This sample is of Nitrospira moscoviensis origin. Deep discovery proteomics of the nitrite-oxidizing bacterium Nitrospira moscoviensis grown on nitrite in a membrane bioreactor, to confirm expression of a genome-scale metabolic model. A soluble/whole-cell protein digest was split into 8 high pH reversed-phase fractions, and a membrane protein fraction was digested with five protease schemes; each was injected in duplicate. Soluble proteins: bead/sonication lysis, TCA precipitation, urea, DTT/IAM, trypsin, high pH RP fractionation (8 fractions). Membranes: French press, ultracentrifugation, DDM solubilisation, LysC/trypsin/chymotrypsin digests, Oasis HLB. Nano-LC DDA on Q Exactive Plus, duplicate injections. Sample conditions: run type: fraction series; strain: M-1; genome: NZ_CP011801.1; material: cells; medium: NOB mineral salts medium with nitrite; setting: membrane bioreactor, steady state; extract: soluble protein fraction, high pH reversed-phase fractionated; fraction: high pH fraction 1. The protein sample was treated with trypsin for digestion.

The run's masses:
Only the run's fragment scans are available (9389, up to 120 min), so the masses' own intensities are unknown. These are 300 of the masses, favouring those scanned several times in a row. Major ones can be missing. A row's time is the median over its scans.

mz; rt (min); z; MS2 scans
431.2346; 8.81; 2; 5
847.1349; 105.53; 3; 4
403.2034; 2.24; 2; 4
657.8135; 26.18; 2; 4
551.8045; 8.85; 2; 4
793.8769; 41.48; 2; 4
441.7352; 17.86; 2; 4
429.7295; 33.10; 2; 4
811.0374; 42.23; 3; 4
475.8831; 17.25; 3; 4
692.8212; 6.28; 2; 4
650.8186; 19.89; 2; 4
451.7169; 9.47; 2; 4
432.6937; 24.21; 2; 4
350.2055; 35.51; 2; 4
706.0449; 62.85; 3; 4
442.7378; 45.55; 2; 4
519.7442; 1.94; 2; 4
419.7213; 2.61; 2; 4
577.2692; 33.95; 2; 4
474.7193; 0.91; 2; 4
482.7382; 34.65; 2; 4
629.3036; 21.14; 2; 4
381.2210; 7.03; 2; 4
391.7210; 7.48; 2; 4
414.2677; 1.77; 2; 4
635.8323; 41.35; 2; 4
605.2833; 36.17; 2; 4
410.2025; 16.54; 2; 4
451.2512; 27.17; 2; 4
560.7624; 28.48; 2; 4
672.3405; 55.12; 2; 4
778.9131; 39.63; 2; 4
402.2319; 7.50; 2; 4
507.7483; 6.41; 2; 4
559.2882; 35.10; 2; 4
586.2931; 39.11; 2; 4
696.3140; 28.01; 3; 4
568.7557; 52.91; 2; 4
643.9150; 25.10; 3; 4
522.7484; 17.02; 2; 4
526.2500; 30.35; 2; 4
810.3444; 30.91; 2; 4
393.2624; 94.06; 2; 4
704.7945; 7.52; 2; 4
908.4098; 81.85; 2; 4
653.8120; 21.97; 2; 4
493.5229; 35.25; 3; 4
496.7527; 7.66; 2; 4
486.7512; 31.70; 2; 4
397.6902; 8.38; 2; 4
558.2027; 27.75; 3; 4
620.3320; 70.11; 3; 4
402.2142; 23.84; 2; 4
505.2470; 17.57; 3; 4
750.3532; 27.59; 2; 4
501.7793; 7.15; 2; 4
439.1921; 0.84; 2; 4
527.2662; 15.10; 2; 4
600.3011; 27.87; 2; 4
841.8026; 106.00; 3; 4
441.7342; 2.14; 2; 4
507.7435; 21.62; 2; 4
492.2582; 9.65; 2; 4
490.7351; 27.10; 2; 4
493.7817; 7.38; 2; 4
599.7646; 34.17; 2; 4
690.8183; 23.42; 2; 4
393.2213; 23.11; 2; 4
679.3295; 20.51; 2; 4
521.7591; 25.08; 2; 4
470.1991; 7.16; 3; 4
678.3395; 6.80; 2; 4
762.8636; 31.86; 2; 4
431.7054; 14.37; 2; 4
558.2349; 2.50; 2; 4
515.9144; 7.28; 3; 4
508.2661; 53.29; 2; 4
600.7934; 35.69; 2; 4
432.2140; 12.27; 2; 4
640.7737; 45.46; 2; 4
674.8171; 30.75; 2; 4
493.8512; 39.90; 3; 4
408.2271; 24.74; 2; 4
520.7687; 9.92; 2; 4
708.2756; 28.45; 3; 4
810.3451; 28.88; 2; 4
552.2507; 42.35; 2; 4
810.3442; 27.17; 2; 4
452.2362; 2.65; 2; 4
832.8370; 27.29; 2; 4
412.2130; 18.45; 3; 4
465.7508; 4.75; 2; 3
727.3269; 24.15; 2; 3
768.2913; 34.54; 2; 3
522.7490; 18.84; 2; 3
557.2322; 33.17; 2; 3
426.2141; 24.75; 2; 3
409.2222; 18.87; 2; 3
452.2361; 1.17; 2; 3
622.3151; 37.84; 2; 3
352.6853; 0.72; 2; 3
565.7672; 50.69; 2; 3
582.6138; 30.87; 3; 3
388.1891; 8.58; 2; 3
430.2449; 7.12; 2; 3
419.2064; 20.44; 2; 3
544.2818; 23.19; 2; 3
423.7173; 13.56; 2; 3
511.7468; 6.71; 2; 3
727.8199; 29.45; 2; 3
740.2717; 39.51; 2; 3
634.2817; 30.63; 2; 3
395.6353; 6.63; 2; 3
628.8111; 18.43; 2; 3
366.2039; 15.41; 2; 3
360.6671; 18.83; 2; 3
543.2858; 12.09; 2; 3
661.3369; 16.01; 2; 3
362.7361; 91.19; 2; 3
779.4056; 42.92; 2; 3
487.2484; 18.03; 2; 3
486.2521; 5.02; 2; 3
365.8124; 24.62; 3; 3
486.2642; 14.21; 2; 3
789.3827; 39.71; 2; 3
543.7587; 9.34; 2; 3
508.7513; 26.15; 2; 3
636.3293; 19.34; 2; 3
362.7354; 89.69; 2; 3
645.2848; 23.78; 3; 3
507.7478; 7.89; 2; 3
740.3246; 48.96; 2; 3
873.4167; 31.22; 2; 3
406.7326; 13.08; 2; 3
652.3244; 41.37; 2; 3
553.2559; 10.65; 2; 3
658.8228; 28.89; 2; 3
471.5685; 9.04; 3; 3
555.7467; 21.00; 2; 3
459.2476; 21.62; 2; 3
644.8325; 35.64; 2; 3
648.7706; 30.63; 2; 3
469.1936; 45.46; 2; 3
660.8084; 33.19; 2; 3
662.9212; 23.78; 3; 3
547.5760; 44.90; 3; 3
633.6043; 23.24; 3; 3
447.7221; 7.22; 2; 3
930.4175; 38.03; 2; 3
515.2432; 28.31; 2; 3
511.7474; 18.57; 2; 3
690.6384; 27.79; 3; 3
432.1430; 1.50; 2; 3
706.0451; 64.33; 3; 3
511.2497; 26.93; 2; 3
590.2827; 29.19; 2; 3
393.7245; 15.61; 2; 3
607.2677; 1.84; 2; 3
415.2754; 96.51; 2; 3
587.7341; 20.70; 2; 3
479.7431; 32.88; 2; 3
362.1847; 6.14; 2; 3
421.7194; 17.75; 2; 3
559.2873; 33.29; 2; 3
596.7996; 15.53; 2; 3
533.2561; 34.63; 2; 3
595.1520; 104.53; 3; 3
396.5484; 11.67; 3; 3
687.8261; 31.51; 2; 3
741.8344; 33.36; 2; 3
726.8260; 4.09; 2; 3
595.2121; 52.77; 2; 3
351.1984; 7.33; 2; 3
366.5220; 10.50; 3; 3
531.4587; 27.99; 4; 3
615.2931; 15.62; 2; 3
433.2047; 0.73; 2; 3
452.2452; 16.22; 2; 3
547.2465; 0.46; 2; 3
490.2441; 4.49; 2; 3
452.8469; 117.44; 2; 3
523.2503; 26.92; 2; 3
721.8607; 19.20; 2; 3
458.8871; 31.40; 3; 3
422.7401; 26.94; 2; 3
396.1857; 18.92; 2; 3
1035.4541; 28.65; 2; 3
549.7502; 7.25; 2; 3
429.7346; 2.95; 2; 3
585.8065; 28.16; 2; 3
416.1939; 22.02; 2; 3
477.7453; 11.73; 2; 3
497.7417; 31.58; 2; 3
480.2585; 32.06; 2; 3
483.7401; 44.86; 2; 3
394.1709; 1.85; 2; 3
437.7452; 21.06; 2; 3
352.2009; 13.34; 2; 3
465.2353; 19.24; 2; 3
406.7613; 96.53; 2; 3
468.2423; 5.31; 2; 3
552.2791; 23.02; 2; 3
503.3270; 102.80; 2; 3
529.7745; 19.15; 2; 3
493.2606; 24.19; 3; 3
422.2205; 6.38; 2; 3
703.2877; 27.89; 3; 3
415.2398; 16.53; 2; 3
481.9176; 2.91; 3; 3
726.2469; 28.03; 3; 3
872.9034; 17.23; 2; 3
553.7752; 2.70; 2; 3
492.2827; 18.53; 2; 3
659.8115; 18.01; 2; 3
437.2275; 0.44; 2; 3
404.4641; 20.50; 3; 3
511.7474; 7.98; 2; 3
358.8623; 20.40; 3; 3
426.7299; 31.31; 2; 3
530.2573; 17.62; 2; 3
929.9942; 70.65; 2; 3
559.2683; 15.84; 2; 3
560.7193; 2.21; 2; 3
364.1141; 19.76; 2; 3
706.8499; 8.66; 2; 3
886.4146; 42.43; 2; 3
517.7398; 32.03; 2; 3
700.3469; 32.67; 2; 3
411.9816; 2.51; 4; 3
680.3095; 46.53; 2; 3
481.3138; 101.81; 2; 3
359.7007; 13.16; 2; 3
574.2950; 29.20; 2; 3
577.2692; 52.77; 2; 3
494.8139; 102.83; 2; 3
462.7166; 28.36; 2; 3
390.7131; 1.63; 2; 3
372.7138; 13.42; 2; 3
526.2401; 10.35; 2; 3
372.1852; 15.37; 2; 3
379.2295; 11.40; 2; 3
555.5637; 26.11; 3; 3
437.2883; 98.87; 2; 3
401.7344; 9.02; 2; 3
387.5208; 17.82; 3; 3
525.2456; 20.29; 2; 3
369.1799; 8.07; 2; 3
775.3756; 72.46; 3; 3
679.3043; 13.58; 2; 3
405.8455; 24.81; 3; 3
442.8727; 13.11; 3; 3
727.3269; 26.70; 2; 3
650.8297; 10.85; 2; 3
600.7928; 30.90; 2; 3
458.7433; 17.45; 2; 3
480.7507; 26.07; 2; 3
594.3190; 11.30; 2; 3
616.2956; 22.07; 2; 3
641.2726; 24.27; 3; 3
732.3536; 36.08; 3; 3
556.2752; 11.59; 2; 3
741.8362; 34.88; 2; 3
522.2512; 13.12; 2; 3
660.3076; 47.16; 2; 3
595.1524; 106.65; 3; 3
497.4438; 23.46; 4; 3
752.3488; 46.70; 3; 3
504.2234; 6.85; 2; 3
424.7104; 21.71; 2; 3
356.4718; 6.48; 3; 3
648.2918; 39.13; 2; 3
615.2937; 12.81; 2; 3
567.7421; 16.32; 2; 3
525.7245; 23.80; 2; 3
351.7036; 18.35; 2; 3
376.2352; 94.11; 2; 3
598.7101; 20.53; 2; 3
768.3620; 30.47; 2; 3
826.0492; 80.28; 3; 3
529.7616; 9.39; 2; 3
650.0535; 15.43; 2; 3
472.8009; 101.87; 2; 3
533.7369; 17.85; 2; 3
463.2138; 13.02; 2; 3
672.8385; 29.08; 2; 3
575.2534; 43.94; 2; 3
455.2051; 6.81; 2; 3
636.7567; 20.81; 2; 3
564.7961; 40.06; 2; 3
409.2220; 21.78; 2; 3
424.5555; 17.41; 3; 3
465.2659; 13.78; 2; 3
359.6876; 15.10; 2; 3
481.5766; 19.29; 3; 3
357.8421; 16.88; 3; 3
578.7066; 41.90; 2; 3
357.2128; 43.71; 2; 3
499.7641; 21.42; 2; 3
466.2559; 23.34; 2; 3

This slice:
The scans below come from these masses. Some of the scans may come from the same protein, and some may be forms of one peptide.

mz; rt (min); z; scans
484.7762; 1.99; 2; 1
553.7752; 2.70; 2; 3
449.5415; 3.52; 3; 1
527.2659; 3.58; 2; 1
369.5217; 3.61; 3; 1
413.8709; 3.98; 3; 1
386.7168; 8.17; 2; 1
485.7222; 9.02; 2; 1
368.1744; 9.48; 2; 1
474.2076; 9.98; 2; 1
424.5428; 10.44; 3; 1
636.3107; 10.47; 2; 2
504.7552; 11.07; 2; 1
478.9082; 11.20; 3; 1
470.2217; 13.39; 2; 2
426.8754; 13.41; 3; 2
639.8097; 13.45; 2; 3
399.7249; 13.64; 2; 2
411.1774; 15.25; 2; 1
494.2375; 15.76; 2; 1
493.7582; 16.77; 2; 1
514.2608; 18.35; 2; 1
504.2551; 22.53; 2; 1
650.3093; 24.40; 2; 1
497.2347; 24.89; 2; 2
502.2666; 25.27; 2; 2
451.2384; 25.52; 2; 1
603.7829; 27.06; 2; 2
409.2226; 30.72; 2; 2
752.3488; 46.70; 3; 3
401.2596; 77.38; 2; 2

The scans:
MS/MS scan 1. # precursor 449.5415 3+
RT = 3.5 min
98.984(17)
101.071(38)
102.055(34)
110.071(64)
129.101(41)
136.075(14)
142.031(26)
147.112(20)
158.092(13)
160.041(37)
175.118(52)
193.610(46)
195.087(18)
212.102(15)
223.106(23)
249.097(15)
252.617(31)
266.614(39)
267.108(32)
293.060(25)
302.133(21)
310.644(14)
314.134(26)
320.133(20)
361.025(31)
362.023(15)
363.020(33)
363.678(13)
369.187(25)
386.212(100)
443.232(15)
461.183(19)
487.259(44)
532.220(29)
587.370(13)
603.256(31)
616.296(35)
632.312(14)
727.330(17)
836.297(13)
Peak annotations: 175.118 is y1 +R, 386.212 is y3 +PN, 193.610 is y3++, 487.259 is y4 +T, 616.296 is y5 +E, 195.087 is b2 +GH, 461.183 is b4 +HE, 532.220 is b5 +A, 266.614 is b5++, 603.256 is b6 +A, 302.133 is b6++, 158.092 is y1-NH3, 369.187 is y3-NH3, 727.330 is y6-NH3, 363.678 is y6-H2O++, 314.134 is b3-H2O, 212.102 is internal PN, 249.097 is internal HE-H2O, 267.108 is internal HE, 101.071 is imm Q, 102.055 is imm E, 110.071 is imm H
First choice: GHHEAAQETPNR (99%)

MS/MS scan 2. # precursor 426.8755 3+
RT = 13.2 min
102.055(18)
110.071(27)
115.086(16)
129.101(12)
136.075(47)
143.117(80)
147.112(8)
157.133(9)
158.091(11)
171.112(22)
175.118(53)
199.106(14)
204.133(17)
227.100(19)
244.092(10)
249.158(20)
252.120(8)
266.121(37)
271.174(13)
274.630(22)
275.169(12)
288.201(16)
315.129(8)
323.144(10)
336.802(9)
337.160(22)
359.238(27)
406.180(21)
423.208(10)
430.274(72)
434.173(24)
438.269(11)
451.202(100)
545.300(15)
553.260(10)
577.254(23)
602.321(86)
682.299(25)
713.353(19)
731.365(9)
Peak annotations: 175.118 is y1 +R, 288.201 is y2 +L, 359.238 is y3 +A, 430.274 is y4 +A, 545.300 is y5 +D, 602.321 is y6 +G, 731.365 is y7 +E, 266.121 is b3 +AGH, 337.160 is b4 +A, 451.202 is b5 +N, 274.630 is b6++ +P, 158.091 is y1-NH3, 271.174 is y2-NH3, 713.353 is y7-H2O, 434.173 is b5-NH3, 423.208 is a5, 199.106 is internal PE-CO, 227.100 is internal PE, 244.092 is internal GDA, 315.129 is internal GDAA, 323.144 is internal HAN, 102.055 is imm E, 110.071 is imm H
First choice: AGHANPEGDAALR (99%)

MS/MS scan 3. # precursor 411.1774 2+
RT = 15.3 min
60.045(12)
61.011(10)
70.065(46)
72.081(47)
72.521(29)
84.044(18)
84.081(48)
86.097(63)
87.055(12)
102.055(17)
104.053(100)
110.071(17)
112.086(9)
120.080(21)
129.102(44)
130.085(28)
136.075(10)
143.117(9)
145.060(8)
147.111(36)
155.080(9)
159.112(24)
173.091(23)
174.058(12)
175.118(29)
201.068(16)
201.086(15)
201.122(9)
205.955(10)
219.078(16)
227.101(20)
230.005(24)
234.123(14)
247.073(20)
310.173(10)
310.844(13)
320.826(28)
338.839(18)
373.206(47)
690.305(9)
Peak annotations: 147.111 is y1 +K, 373.206 is y3 +PE, 690.305 is y6 +DMA, 247.073 is b2 +MD, 129.102 is y1-H2O, 130.085 is y1-NH3, 219.078 is a2, 70.065 is imm P, 84.044 is imm E-H2O, 84.081 is imm K-NH3, 102.055 is imm E, 104.053 is imm M
First choice: MDMAPEK (90%)

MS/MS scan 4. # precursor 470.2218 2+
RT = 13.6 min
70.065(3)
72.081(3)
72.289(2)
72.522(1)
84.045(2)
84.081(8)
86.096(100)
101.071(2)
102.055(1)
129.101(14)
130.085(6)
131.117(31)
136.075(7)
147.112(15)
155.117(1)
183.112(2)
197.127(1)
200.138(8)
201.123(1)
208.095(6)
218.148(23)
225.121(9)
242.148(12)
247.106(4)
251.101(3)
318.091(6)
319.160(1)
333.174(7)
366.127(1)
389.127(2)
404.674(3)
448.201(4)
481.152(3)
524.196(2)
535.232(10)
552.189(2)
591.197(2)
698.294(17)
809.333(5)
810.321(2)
Peak annotations: 147.112 is y1 +K, 218.148 is y2 +A, 333.174 is y3 +D, 448.201 is y4 +D, 535.232 is y5 +S, 698.294 is y6 +Y, 242.148 is b2 +LQ, 129.101 is y1-H2O, 130.085 is y1-NH3, 200.138 is y2-H2O, 201.123 is y2-NH3, 404.674 is y7-H2O++, 225.121 is b2-NH3, 251.101 is internal YS, 318.091 is internal SDD, 366.127 is internal YSD, 389.127 is internal SDDA, 481.152 is internal YSDD, 84.045 is imm Q-NH3, 84.081 is imm K-NH3, 86.096 is imm L/I, 101.071 is imm Q, 136.075 is imm Y
First choice: LQYSDDAK (99%)

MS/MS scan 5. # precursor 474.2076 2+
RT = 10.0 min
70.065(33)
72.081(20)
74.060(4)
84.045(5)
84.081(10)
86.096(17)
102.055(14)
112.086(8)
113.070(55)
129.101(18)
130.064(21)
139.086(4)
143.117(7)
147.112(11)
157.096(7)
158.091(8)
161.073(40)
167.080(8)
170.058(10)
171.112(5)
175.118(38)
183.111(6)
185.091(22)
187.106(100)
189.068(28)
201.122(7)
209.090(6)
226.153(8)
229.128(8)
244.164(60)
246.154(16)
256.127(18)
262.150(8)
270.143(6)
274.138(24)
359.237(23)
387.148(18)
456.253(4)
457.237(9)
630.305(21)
Peak annotations: 147.112 is y1 +K, 244.164 is y2 +P, 630.305 is y6, 189.068 is b2 +GM, 129.101 is y1-H2O, 226.153 is y2-H2O, 161.073 is a2, 387.148 is internal PSSD, 70.065 is imm P, 84.045 is imm E-H2O, 84.081 is imm K-NH3, 102.055 is imm E
First choice: GMEPSSDPK (98%)

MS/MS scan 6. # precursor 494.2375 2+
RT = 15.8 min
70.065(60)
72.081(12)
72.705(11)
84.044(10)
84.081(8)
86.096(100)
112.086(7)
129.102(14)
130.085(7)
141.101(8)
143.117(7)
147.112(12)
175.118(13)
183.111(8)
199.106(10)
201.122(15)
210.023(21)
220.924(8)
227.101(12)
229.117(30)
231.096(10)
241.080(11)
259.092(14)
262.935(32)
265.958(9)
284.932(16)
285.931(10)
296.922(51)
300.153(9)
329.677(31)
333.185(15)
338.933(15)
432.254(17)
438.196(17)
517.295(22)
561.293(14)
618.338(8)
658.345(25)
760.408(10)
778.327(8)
Peak annotations: 175.118 is y1 +R, 333.185 is y3 +SA, 432.254 is y4 +V, 561.293 is y5 +E, 658.345 is y6 +P, 329.677 is y6++, 259.092 is b2 +EE, 241.080 is b2-H2O, 231.096 is a2, 70.065 is imm P, 72.081 is imm V, 84.044 is imm E-H2O, 112.086 is imm R-NH3
First choice: EEAPEVSAR (99%)

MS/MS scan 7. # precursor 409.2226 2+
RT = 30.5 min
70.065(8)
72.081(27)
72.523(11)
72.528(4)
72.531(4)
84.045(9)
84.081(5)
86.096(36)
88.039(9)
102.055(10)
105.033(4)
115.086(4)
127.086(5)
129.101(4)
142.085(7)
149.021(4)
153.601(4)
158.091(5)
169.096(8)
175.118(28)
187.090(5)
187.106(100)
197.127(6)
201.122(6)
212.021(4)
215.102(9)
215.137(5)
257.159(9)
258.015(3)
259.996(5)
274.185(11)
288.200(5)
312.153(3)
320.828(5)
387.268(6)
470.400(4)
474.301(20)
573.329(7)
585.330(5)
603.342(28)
Peak annotations: 175.118 is y1 +R, 274.185 is y2 +V, 387.268 is y3 +I, 474.301 is y4 +S, 603.342 is y5 +E, 215.102 is b2 +DV, 158.091 is y1-NH3, 257.159 is y2-NH3, 585.330 is y5-H2O, 88.039 is a1, 187.106 is a2, 201.122 is internal SI, 72.081 is imm V, 84.045 is imm E-H2O, 86.096 is imm L/I, 102.055 is imm E
First choice: DVESIVR (90%)

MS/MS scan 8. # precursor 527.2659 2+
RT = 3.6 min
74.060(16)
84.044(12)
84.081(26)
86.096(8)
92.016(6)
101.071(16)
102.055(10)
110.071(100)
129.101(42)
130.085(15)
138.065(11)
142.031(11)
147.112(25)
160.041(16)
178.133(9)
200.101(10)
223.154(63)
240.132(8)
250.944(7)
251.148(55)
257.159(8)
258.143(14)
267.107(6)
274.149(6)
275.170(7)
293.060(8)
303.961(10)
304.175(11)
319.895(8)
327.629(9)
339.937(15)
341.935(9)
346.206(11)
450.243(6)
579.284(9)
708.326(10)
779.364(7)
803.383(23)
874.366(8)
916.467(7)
Peak annotations: 147.112 is y1 +K, 275.170 is y2 +Q, 346.206 is y3 +A, 803.383 is y7, 916.467 is y8 +L, 251.148 is b2 +HL, 450.243 is b4 +AQ, 579.284 is b5 +E, 708.326 is b6 +E, 779.364 is b7 +A, 129.101 is y1-H2O, 130.085 is y1-NH3, 257.159 is y2-H2O, 258.143 is y2-NH3, 304.175 is b3-H2O, 223.154 is a2, 200.101 is internal AQ, 84.044 is imm E-H2O, 84.081 is imm K-NH3, 86.096 is imm L/I, 101.071 is imm Q, 102.055 is imm E, 110.071 is imm H
First choice: HLAQEEAQK (99%)

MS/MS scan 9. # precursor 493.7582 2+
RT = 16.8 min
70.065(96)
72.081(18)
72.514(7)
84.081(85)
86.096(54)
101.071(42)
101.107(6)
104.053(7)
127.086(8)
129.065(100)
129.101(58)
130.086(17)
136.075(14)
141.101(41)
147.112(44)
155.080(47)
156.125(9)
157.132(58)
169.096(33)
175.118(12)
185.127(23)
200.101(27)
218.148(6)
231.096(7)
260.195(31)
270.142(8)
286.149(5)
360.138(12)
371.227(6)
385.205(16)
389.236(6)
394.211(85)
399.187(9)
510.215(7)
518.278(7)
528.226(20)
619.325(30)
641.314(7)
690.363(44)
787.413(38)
Peak annotations: 147.112 is y1 +K, 260.195 is y2 +L, 389.236 is y3 +E, 518.278 is y4 +E, 619.325 is y5 +T, 690.363 is y6 +A, 787.413 is y7 +P, 394.211 is y7++, 129.065 is b2 +GA, 200.101 is b3 +A, 129.101 is y1-H2O, 130.086 is y1-NH3, 371.227 is y3-H2O, 385.205 is y7-H2O++, 101.071 is a2, 141.101 is internal AP-CO, 169.096 is internal AP, 231.096 is internal TE, 270.142 is internal PAT, 360.138 is internal TEE, 399.187 is internal PATE, 528.226 is internal PATEE, 70.065 is imm P, 84.081 is imm K-NH3, 86.096 is imm L/I, 101.107 is imm K
First choice: GAAPATEELK (99%)

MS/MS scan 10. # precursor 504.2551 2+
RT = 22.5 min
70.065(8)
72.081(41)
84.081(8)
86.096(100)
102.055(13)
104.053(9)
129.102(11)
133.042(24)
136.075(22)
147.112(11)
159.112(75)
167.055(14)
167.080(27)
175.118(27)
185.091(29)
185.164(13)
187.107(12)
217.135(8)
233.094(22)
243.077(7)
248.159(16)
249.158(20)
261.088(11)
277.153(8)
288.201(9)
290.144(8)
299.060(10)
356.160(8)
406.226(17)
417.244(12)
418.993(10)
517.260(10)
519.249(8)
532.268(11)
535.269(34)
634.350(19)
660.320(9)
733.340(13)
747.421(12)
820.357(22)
Peak annotations: 147.112 is y1 +K, 248.159 is y2 +T, 406.226 is y4 +GT, 535.269 is y5 +E, 747.421 is y7 +LV, 261.088 is b2 +EM, 129.102 is y1-H2O, 517.260 is y5-H2O, 243.077 is b2-H2O, 356.160 is b3-H2O, 102.055 is a1, 233.094 is a2, 72.081 is imm V, 84.081 is imm K-NH3, 86.096 is imm L/I, 104.053 is imm M
First choice: EMLVEGTTK (99%)

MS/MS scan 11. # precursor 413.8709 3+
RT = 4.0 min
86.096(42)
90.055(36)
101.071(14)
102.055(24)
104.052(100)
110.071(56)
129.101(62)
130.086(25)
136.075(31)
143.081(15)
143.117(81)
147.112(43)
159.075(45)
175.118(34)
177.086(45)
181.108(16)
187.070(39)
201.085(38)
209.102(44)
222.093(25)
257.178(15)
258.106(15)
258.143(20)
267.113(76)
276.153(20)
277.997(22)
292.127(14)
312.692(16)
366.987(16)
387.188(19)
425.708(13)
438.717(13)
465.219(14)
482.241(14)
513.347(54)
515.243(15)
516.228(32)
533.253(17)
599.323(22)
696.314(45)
Peak annotations: 90.055 is y1 +A, 177.086 is y2 +S, 209.102 is b2 +HA, 465.219 is b5 +AGQ, 425.708 is b9++, 159.075 is y2-H2O, 181.108 is a2, 258.106 is internal GEA, 101.071 is imm Q, 102.055 is imm E, 110.071 is imm H
First choice: HAAGQKGEAAAASA (90%)

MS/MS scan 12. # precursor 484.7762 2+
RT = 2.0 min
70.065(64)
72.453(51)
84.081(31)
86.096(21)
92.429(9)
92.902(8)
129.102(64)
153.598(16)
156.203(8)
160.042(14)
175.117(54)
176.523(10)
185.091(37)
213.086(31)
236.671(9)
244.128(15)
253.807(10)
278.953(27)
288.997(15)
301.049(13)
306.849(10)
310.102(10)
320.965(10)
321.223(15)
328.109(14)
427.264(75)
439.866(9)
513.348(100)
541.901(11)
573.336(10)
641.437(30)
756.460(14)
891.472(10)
Peak annotations: 175.117 is y1 +R, 513.348 is y4 +PLK, 641.437 is y5 +K, 321.223 is y5++, 756.460 is y6 +D, 427.264 is y7++ +P, 213.086 is b2 +DP, 328.109 is b3 +D, 310.102 is b3-H2O, 185.091 is a2, 244.128 is internal DK, 70.065 is imm P, 84.081 is imm K-NH3, 86.096 is imm L/I
First choice: DPDKPLKR (99%)

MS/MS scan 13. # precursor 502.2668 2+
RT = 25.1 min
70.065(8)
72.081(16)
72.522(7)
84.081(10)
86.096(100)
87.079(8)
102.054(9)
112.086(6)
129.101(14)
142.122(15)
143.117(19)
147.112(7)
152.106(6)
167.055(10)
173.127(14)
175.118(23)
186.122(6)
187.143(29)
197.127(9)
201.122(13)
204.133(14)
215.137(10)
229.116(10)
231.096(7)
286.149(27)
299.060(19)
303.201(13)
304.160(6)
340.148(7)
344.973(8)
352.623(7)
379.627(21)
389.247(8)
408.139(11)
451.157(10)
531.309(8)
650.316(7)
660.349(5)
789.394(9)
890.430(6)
Peak annotations: 147.112 is y1 +K, 204.133 is y2 +G, 303.201 is y3 +V, 531.309 is y5 +VE, 660.349 is y6 +E, 789.394 is y7 +E, 890.430 is y8 +T, 215.137 is b2 +LT, 129.101 is y1-H2O, 186.122 is y2-H2O, 197.127 is b2-H2O, 187.143 is a2, 201.122 is internal EV-CO, 229.116 is internal EV, 231.096 is internal TE, 72.081 is imm V, 84.081 is imm K-NH3, 86.096 is imm L/I, 102.054 is imm E
First choice: LTEEVEVGK (99%)

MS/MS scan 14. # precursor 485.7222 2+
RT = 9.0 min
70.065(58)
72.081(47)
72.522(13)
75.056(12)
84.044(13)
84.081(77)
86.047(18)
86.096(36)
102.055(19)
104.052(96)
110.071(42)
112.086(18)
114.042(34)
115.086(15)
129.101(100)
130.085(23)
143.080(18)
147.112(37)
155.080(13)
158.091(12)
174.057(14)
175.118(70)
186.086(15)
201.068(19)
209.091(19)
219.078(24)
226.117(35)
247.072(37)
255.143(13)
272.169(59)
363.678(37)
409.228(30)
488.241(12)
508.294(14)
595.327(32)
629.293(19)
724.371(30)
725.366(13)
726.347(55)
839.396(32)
Peak annotations: 175.118 is y1 +R, 272.169 is y2 +P, 409.228 is y3 +H, 508.294 is y4 +V, 595.327 is y5 +S, 724.371 is y6 +E, 839.396 is y7 +D, 247.072 is b2 +MD, 158.091 is y1-NH3, 255.143 is y2-NH3, 219.078 is a2, 70.065 is imm P, 72.081 is imm V, 84.044 is imm E-H2O, 102.055 is imm E, 104.052 is imm M, 110.071 is imm H, 112.086 is imm R-NH3
First choice: MDESVHPR (99%)

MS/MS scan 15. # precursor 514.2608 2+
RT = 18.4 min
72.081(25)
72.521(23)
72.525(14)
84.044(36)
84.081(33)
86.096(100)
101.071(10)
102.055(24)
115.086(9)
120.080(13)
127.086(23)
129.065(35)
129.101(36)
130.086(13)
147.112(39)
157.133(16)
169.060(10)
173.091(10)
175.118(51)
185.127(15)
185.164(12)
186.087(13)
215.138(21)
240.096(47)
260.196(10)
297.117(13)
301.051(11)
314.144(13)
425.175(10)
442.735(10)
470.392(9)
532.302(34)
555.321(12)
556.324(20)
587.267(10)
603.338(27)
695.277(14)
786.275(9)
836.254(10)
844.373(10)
Peak annotations: 147.112 is y1 +K, 260.196 is y2 +L, 532.302 is y6, 603.338 is y7 +A, 240.096 is b2 +(pyro)-QQ, 297.117 is b3 +G, 425.175 is b4 +Q, 129.101 is y1-H2O, 130.086 is y1-NH3, 84.044 is a1, 186.087 is internal AGG, 314.144 is internal QGQ, 84.081 is imm K-NH3, 86.096 is imm L/I, 101.071 is imm Q
First choice: (pyro)-QQGQAGGTGLK (99%)

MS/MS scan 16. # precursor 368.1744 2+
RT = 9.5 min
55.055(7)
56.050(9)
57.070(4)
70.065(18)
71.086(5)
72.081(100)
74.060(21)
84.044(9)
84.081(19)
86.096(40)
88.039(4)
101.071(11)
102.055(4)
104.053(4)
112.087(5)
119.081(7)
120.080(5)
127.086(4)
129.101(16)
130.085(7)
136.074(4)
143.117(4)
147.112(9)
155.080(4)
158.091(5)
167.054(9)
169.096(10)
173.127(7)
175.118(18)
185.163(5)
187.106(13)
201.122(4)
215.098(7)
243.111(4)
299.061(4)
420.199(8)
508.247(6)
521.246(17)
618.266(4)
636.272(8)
Peak annotations: 175.118 is y1 +R, 420.199 is y4 +GMG, 521.246 is y5 +T, 636.272 is y6 +D, 215.098 is b2 +VD, 158.091 is y1-NH3, 618.266 is y6-H2O, 187.106 is a2, 72.081 is imm V, 74.060 is imm T, 88.039 is imm D, 104.053 is imm M, 112.087 is imm R-NH3
First choice: VDTGMGR (98%)

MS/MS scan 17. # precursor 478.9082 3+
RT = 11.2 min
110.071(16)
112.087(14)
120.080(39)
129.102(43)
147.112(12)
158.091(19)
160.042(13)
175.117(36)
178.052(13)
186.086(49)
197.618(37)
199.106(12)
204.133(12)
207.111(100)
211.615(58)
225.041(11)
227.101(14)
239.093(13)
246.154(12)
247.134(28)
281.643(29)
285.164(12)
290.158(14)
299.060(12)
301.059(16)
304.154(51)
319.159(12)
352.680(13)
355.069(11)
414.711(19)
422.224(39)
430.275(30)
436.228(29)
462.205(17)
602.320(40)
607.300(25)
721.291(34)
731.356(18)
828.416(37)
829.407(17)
Relative to scan 2, the neutral mass is about 156.10 Da heavier. Shared peaks include that scan's y1, y4, y6 and y7. Moved by the same mass, divided by the ion's charge: that scan's b3 to 422.224 (b4 here), b5 to 607.300 (b6 here), b6++ to 352.680 (b7++ here).
Peak annotations: 175.117 is y1 +R, 430.275 is y4 +AAL, 602.320 is y6 +GD, 731.356 is y7 +E, 828.416 is y8 +P, 414.711 is y8++, 285.164 is b3 +RAG, 422.224 is b4 +H, 211.615 is b4++, 247.134 is b5++ +A, 607.300 is b6 +N, 304.154 is b6++, 352.680 is b7++ +P, 158.091 is y1-NH3, 186.086 is internal AN, 199.106 is internal PE-CO, 227.101 is internal PE, 110.071 is imm H, 112.087 is imm R-NH3
First choice: RAGHANPEGDAALR (99%)

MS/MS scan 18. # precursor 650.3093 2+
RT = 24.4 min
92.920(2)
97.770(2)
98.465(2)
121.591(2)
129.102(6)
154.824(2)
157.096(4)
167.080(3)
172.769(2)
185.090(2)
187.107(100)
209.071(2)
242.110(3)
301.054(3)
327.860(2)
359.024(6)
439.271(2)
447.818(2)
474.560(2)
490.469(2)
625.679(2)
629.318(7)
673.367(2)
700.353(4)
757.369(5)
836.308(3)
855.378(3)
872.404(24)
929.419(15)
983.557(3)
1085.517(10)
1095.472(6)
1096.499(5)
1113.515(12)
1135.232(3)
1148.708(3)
Peak annotations: 187.107 is y2 +PA, 629.318 is b5, 700.353 is b6 +A, 757.369 is b7 +G, 872.404 is b8 +D, 929.419 is b9 +G, 1113.515 is b11 +PS, 855.378 is b8-NH3, 1095.472 is b11-H2O, 1096.499 is b11-NH3, 1085.517 is a11, 157.096 is internal PS-CO, 167.080 is internal PS-H2O, 185.090 is internal PS, 242.110 is internal GPS
First choice: RLTEEAGDGPSPA (99%)

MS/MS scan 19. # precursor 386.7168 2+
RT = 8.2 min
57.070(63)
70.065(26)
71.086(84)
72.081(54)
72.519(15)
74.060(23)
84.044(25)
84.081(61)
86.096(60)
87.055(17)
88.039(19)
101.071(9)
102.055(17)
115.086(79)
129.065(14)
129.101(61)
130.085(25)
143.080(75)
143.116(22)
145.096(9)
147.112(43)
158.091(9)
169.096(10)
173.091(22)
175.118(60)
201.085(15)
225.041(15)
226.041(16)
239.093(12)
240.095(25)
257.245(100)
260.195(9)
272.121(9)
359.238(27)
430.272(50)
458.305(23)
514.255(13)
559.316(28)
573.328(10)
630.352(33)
Peak annotations: 175.118 is y1 +R, 359.238 is y3 +AI, 430.272 is y4 +A, 559.316 is y5 +E, 630.352 is y6 +A, 143.080 is b2 +AA, 158.091 is y1-NH3, 115.086 is a2, 272.121 is internal AAE, 84.044 is imm E-H2O, 86.096 is imm L/I, 102.055 is imm E
First choice: AAAEAAIR (99%)

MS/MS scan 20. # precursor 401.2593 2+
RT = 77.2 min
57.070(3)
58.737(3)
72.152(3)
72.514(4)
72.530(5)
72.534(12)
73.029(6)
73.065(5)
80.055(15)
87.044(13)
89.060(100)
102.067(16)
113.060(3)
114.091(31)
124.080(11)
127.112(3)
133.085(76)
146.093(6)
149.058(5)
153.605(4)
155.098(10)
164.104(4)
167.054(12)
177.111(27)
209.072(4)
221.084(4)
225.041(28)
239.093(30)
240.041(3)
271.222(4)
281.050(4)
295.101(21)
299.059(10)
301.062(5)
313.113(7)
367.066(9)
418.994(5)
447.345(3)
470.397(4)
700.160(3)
Peak annotations: no ion series assigned
First choice: none found

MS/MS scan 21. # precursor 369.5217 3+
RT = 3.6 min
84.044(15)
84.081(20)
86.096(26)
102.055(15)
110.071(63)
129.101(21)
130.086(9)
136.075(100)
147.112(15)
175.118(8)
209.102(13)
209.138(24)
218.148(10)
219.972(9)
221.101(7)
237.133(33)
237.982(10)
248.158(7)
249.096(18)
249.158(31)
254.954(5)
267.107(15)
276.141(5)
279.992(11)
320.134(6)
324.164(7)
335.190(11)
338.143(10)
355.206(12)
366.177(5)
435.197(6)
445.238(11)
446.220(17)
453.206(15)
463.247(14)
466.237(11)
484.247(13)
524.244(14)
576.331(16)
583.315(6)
Peak annotations: 147.112 is y1 +K, 218.148 is y2 +A, 355.206 is y3 +H, 484.247 is y4 +E, 583.315 is y5 +V, 237.133 is b2 +HV, 324.164 is b3 +S, 453.206 is b4 +E, 524.244 is b5 +A, 129.101 is y1-H2O, 130.086 is y1-NH3, 466.237 is y4-H2O, 435.197 is b4-H2O, 209.138 is a2, 320.134 is internal EHA-H2O, 338.143 is internal EHA, 366.177 is internal VEH, 84.044 is imm E-H2O, 84.081 is imm K-NH3, 102.055 is imm E, 110.071 is imm H
First choice: HVSEAVEHAK (99%)

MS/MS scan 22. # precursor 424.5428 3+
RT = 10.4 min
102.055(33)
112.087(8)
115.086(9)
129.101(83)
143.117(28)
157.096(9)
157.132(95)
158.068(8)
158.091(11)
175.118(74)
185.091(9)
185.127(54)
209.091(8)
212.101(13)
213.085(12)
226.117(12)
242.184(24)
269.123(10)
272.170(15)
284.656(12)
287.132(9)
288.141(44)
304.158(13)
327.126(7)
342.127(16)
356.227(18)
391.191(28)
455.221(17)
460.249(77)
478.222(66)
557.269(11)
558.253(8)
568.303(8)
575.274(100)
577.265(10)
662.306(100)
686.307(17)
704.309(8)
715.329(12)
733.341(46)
Peak annotations: 175.118 is y1 +R, 304.158 is y2 +E, 391.191 is y3 +S, 478.222 is y4 +S, 575.274 is y5 +P, 288.141 is y5++, 704.309 is y6 +E, 242.184 is b2 +LK, 356.227 is b3 +N, 568.303 is b5 +PD, 284.656 is b5++, 158.091 is y1-NH3, 287.132 is y2-NH3, 557.269 is y5-H2O, 558.253 is y5-NH3, 686.307 is y6-H2O, 327.126 is internal NPD, 342.127 is internal PDE, 455.221 is internal KNPD, 102.055 is imm E, 112.087 is imm R-NH3
First choice: LKNPDEPSSER (98%)

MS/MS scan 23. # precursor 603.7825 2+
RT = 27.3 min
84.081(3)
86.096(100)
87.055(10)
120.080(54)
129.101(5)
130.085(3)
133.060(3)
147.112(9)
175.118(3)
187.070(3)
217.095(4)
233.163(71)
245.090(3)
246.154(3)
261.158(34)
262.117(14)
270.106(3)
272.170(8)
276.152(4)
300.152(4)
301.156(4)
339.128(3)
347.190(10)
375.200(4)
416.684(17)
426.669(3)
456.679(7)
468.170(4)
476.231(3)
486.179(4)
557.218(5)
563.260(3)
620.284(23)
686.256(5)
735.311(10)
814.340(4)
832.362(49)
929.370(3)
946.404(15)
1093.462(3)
Peak annotations: 147.112 is y1 +K, 276.152 is y2 +E, 347.190 is y3 +A, 476.231 is y4 +E, 563.260 is y5 +S, 620.284 is y6 +G, 735.311 is y7 +D, 832.362 is y8 +P, 416.684 is y8++, 946.404 is y9 +N, 1093.462 is y10 +F, 261.158 is b2 +IF, 375.200 is b3 +N, 129.101 is y1-H2O, 130.085 is y1-NH3, 929.370 is y9-NH3, 233.163 is a2, 262.117 is internal FN, 270.106 is internal PDG, 486.179 is internal PDGSE, 557.218 is internal PDGSEA, 84.081 is imm K-NH3, 86.096 is imm L/I, 87.055 is imm N, 120.080 is imm F
First choice: IFNPDGSEAEK (99%)

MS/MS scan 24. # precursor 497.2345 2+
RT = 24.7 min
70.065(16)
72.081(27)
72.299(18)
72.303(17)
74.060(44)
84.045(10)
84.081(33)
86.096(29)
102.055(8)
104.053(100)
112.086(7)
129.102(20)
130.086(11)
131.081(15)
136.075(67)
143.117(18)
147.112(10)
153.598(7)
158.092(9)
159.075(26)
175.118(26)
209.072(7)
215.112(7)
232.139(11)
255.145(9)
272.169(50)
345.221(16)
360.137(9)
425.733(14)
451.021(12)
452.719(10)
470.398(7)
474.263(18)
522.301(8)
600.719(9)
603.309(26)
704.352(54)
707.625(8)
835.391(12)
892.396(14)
Peak annotations: 175.118 is y1 +R, 232.139 is y2 +G, 345.221 is y3 +I, 474.263 is y4 +E, 603.309 is y5 +E, 704.352 is y6 +T, 835.391 is y7 +M, 159.075 is b2 +TG, 158.092 is y1-NH3, 215.112 is y2-NH3, 74.060 is a1, 131.081 is a2, 360.137 is internal TEE, 84.045 is imm E-H2O, 86.096 is imm L/I, 102.055 is imm E, 104.053 is imm M, 112.086 is imm R-NH3
First choice: TGMTEEIGR (99%)

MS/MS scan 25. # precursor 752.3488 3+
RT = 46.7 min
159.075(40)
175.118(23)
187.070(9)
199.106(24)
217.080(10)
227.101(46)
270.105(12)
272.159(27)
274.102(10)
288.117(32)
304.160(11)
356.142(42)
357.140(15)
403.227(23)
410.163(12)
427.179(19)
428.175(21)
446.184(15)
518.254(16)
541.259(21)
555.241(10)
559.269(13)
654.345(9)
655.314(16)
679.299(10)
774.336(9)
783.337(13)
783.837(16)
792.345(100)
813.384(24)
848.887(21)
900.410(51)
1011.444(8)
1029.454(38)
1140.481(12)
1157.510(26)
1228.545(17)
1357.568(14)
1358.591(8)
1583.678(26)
Peak annotations: 175.118 is y1 +R, 304.160 is y2 +E, 403.227 is y3 +V, 518.254 is y4 +D, 655.314 is y5 +H, 813.384 is y7 +GT, 900.410 is y8 +S, 1029.454 is y9 +E, 1157.510 is y10 +Q, 1228.545 is y11 +A, 679.299 is y12++ +E, 1583.678 is y14 +PE, 792.345 is y14++, 848.887 is y15++ +L, 159.075 is b2 +TG, 288.117 is b3 +E, 446.184 is b5 +SA, 559.269 is b6 +L, 1011.444 is y9-H2O, 1140.481 is y10-NH3, 783.337 is y14-H2O++, 783.837 is y14-NH3++, 270.105 is b3-H2O, 357.140 is b4-H2O, 428.175 is b5-H2O, 541.259 is b6-H2O, 654.345 is b7-H2O, 187.070 is internal GE, 199.106 is internal PE-CO, 217.080 is internal ES, 227.101 is internal PE, 272.159 is internal SAL, 274.102 is internal GES, 356.142 is internal PEE, 427.179 is internal PEEA, 555.241 is internal PEEAQ
First choice: TGESALLPEEAQESGTHDVER (99%)

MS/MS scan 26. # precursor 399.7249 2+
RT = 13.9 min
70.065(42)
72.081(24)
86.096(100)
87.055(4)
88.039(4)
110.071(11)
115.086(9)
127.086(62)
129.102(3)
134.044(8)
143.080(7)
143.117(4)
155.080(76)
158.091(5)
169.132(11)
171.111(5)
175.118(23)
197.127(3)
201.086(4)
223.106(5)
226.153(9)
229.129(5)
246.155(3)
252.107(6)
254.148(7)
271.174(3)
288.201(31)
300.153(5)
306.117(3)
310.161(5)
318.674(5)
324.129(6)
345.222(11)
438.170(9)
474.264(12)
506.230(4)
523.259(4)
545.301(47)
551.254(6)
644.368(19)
Peak annotations: 175.118 is y1 +R, 246.155 is y2 +A, 345.222 is y3 +V, 474.264 is y4 +E, 545.301 is y5 +A, 644.368 is y6 +V, 155.080 is b2 +GP, 254.148 is b3 +V, 158.091 is y1-NH3, 229.129 is y2-NH3, 127.086 is a2, 226.153 is a3, 143.117 is internal VA-CO, 169.132 is internal PV-CO, 171.111 is internal VA, 197.127 is internal PV, 201.086 is internal AE, 300.153 is internal VAE, 70.065 is imm P, 72.081 is imm V
First choice: GPVAEVAR (99%)

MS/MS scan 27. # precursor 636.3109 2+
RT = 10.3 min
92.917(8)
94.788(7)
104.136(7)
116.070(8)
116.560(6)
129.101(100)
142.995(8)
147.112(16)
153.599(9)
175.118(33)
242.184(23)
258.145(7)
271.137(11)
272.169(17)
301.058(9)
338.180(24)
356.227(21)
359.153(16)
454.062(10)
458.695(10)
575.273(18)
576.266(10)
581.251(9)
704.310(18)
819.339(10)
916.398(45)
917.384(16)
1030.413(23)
Same neutral mass as scan 22, at another charge and at about the same time. The peaks in common include that scan's b2, b3, y1, y5 and y6.
Peak annotations: 175.118 is y1 +R, 575.273 is y5, 704.310 is y6 +E, 819.339 is y7 +D, 916.398 is y8 +P, 458.695 is y8++, 242.184 is b2 +LK, 356.227 is b3 +N
First choice: LKNPDEPSSER (99%)

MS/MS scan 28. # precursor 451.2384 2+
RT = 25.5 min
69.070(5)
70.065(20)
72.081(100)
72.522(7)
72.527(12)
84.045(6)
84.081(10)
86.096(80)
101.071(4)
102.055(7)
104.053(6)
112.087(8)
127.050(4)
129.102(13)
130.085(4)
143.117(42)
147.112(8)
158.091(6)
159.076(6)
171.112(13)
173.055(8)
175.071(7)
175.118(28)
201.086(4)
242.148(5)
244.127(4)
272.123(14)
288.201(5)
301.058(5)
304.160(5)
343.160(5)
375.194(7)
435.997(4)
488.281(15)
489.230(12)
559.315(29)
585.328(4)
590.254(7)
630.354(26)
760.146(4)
Peak annotations: 175.118 is y1 +R, 304.160 is y2 +E, 375.194 is y3 +A, 488.281 is y4 +L, 559.315 is y5 +A, 630.354 is y6 +A, 173.055 is b2 +GD, 272.123 is b3 +V, 343.160 is b4 +A, 158.091 is y1-NH3, 244.127 is a3, 143.117 is internal VA-CO, 171.112 is internal VA, 201.086 is internal AE, 242.148 is internal VAA, 72.081 is imm V, 84.045 is imm E-H2O, 86.096 is imm L/I, 102.055 is imm E, 112.087 is imm R-NH3
First choice: GDVAALAER (99%)

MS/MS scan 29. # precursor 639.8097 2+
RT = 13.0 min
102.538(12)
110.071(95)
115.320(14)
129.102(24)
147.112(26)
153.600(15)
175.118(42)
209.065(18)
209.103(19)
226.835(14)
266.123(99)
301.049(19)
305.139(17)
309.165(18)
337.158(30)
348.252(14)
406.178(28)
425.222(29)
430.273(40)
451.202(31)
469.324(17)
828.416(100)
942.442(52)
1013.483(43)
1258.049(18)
Same neutral mass as scan 2, in a different charge state and at about the same time. The peaks in common include scan 2's b3, b4, b5, y1 and y4.
Peak annotations: 175.118 is y1 +R, 430.273 is y4 +AAL, 828.416 is y8, 266.123 is b3 +AGH, 337.158 is b4 +A, 451.202 is b5 +N, 309.165 is a4, 209.103 is internal HA, 110.071 is imm H
First choice: AGHANPEGDAALR (90%)

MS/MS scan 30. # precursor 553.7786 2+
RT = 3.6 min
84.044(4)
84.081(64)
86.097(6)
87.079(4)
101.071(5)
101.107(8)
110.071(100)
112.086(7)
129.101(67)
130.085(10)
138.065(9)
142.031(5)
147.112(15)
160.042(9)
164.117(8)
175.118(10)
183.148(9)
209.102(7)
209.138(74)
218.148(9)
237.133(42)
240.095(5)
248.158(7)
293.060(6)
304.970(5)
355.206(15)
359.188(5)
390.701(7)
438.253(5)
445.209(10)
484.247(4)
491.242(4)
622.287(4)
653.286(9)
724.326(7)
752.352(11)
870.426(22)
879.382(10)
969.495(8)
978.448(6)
The same neutral mass as scan 21, at another charge and at about the same time. The peaks in common include that scan's b2, y1, y2, y3 and y4.
Peak annotations: 147.112 is y1 +K, 218.148 is y2 +A, 355.206 is y3 +H, 484.247 is y4 +E, 870.426 is y8, 969.495 is y9 +V, 237.133 is b2 +HV, 752.352 is b7, 445.209 is b8++ +H, 129.101 is y1-H2O, 130.085 is y1-NH3, 209.138 is a2, 209.102 is internal HA, 84.044 is imm E-H2O, 84.081 is imm K-NH3, 101.107 is imm K, 110.071 is imm H
First choice: HVSEAVEHAK (99%)

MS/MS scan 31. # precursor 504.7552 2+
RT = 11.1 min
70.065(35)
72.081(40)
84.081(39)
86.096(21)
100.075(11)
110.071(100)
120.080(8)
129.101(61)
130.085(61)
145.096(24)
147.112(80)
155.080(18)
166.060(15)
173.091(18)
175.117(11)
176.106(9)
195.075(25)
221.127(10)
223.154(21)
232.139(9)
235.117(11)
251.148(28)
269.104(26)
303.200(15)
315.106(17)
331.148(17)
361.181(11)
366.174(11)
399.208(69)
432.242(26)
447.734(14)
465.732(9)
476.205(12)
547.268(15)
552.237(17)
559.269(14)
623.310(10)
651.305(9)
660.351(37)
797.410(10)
Peak annotations: 147.112 is y1 +K, 303.200 is y3 +GV, 432.242 is y4 +E, 547.268 is y5 +D, 660.351 is y6 +L, 797.410 is y7 +H, 399.208 is y7++, 447.734 is y8++ +P, 129.101 is y1-H2O, 130.085 is y1-NH3, 195.075 is b2-NH3, 331.148 is b3-H2O, 223.154 is internal HL-CO, 235.117 is internal PH, 251.148 is internal HL, 366.174 is internal HLD, 70.065 is imm P, 72.081 is imm V, 84.081 is imm K-NH3, 86.096 is imm L/I, 110.071 is imm H
First choice: NPHLDEGVK (99%)

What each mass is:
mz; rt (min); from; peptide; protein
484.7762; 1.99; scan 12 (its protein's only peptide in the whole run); DPDKPLKR; Uncharacterized protein (A0A0K2GF84) (rests on one peptide)
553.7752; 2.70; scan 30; HVSEAVEHAK; smbP
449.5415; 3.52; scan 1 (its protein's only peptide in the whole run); GHHEAAQETPNR; Putative Acyltransferase (A0A0K2G7E9) (rests on one peptide)
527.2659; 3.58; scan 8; HLAQEEAQK; hslU
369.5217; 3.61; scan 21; HVSEAVEHAK; smbP
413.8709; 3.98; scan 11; HAAGQKGEAAAASA; Uncharacterized protein (A0A0K2G9S1)
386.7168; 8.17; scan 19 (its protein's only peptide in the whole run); AAAEAAIR; aspC (rests on one peptide)
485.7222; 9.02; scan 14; MDESVHPR; Uncharacterized protein (A0A0K2GII8)
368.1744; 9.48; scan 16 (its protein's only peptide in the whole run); VDTGMGR; alr (rests on one peptide)
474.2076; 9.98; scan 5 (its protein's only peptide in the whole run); GMEPSSDPK; Uncharacterized protein (A0A0K2G9G9) (rests on one peptide)
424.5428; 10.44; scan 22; LKNPDEPSSER; pnp
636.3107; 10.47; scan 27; LKNPDEPSSER; pnp
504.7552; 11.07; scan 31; NPHLDEGVK; smbP
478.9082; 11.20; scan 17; RAGHANPEGDAALR; Uncharacterized protein (A0A0K2G9S1)
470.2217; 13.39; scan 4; LQYSDDAK; Iron-sulfur cluster carrier protein (A0A0K2G844)
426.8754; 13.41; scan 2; AGHANPEGDAALR; Uncharacterized protein (A0A0K2G9S1)
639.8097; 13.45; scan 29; AGHANPEGDAALR; Uncharacterized protein (A0A0K2G9S1)
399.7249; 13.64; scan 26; GPVAEVAR; dapF
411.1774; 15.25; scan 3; MDMAPEK; Iron-sulfur cluster carrier protein (A0A0K2G844)
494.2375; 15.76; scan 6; EEAPEVSAR; Putative Helicase (C-terminal) (A0A0K2GCZ6)
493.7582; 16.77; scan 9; GAAPATEELK; DUF4261 domain-containing protein (A0A0K2GIA8)
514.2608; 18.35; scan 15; (pyro)-QQGQAGGTGLK; Putative Response regulator, CheY like (Modular protein) (A0A0K2GE55)
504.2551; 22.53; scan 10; EMLVEGTTK; non-specific protein-tyrosine kinase (A0A0K2GFR4)
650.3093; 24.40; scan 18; RLTEEAGDGPSPA; Putative Response regulator, CheY like (Modular protein) (A0A0K2GE55)
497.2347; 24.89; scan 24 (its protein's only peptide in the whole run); TGMTEEIGR; cbiH (rests on one peptide)
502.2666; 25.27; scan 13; LTEEVEVGK; pnp
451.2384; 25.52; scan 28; GDVAALAER; Putative Helicase (C-terminal) (A0A0K2GCZ6)
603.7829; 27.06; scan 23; IFNPDGSEAEK; dapF
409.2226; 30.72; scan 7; DVESIVR; hslU
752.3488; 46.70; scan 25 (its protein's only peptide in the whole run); TGESALLPEEAQESGTHDVER; CBS domain-containing protein (A0A0K2G9R5) (rests on one peptide)
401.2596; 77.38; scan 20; unknown; -

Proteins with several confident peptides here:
- Scans 2, 11, 17 and 29: 3 peptides of Uncharacterized protein (NITMOv2_1178, A0A0K2G9S1). These scans cover residues 21-34 and 56-69 of its 69 residues.
- Scans 3 and 4: 2 peptides of Iron-sulfur cluster carrier protein (NITMOv2_0339, A0A0K2G844). These scans cover residues 1-7 and 16-23 of its 308 residues.
- Scans 6 and 28: 2 peptides of Putative Helicase (C-terminal) (NITMOv2_2415, A0A0K2GCZ6). These scans cover residues 277-285 and 544-552 of its 619 residues.
- Scans 7 and 8: 2 peptides of ATP-dependent protease ATPase subunit HslU (hslU, A0A0K2G716). These scans cover residues 107-113 and 246-254 of its 465 residues.
- Scans 13, 22 and 27: 2 peptides of Polyribonucleotide nucleotidyltransferase (pnp, A0A0K2GJQ2). These scans cover residues 279-289 and 613-621 of its 705 residues.
- Scans 15 and 18: 2 peptides of Putative Response regulator, CheY like (Modular protein) (NITMOv2_2469, A0A0K2GE55). These scans cover residues 123-133 and 370-382 of its 382 residues.
- Scans 21, 30 and 31: 2 peptides of Metal-binding protein SmbP (smbP, A0A0K2GGB0). These scans cover residues 34-43 and 75-83 of its 115 residues.
- Scans 23 and 26: 2 peptides of Diaminopimelate epimerase (dapF, A0A0K2G7Y1). These scans cover residues 62-72 and 270-277 of its 289 residues.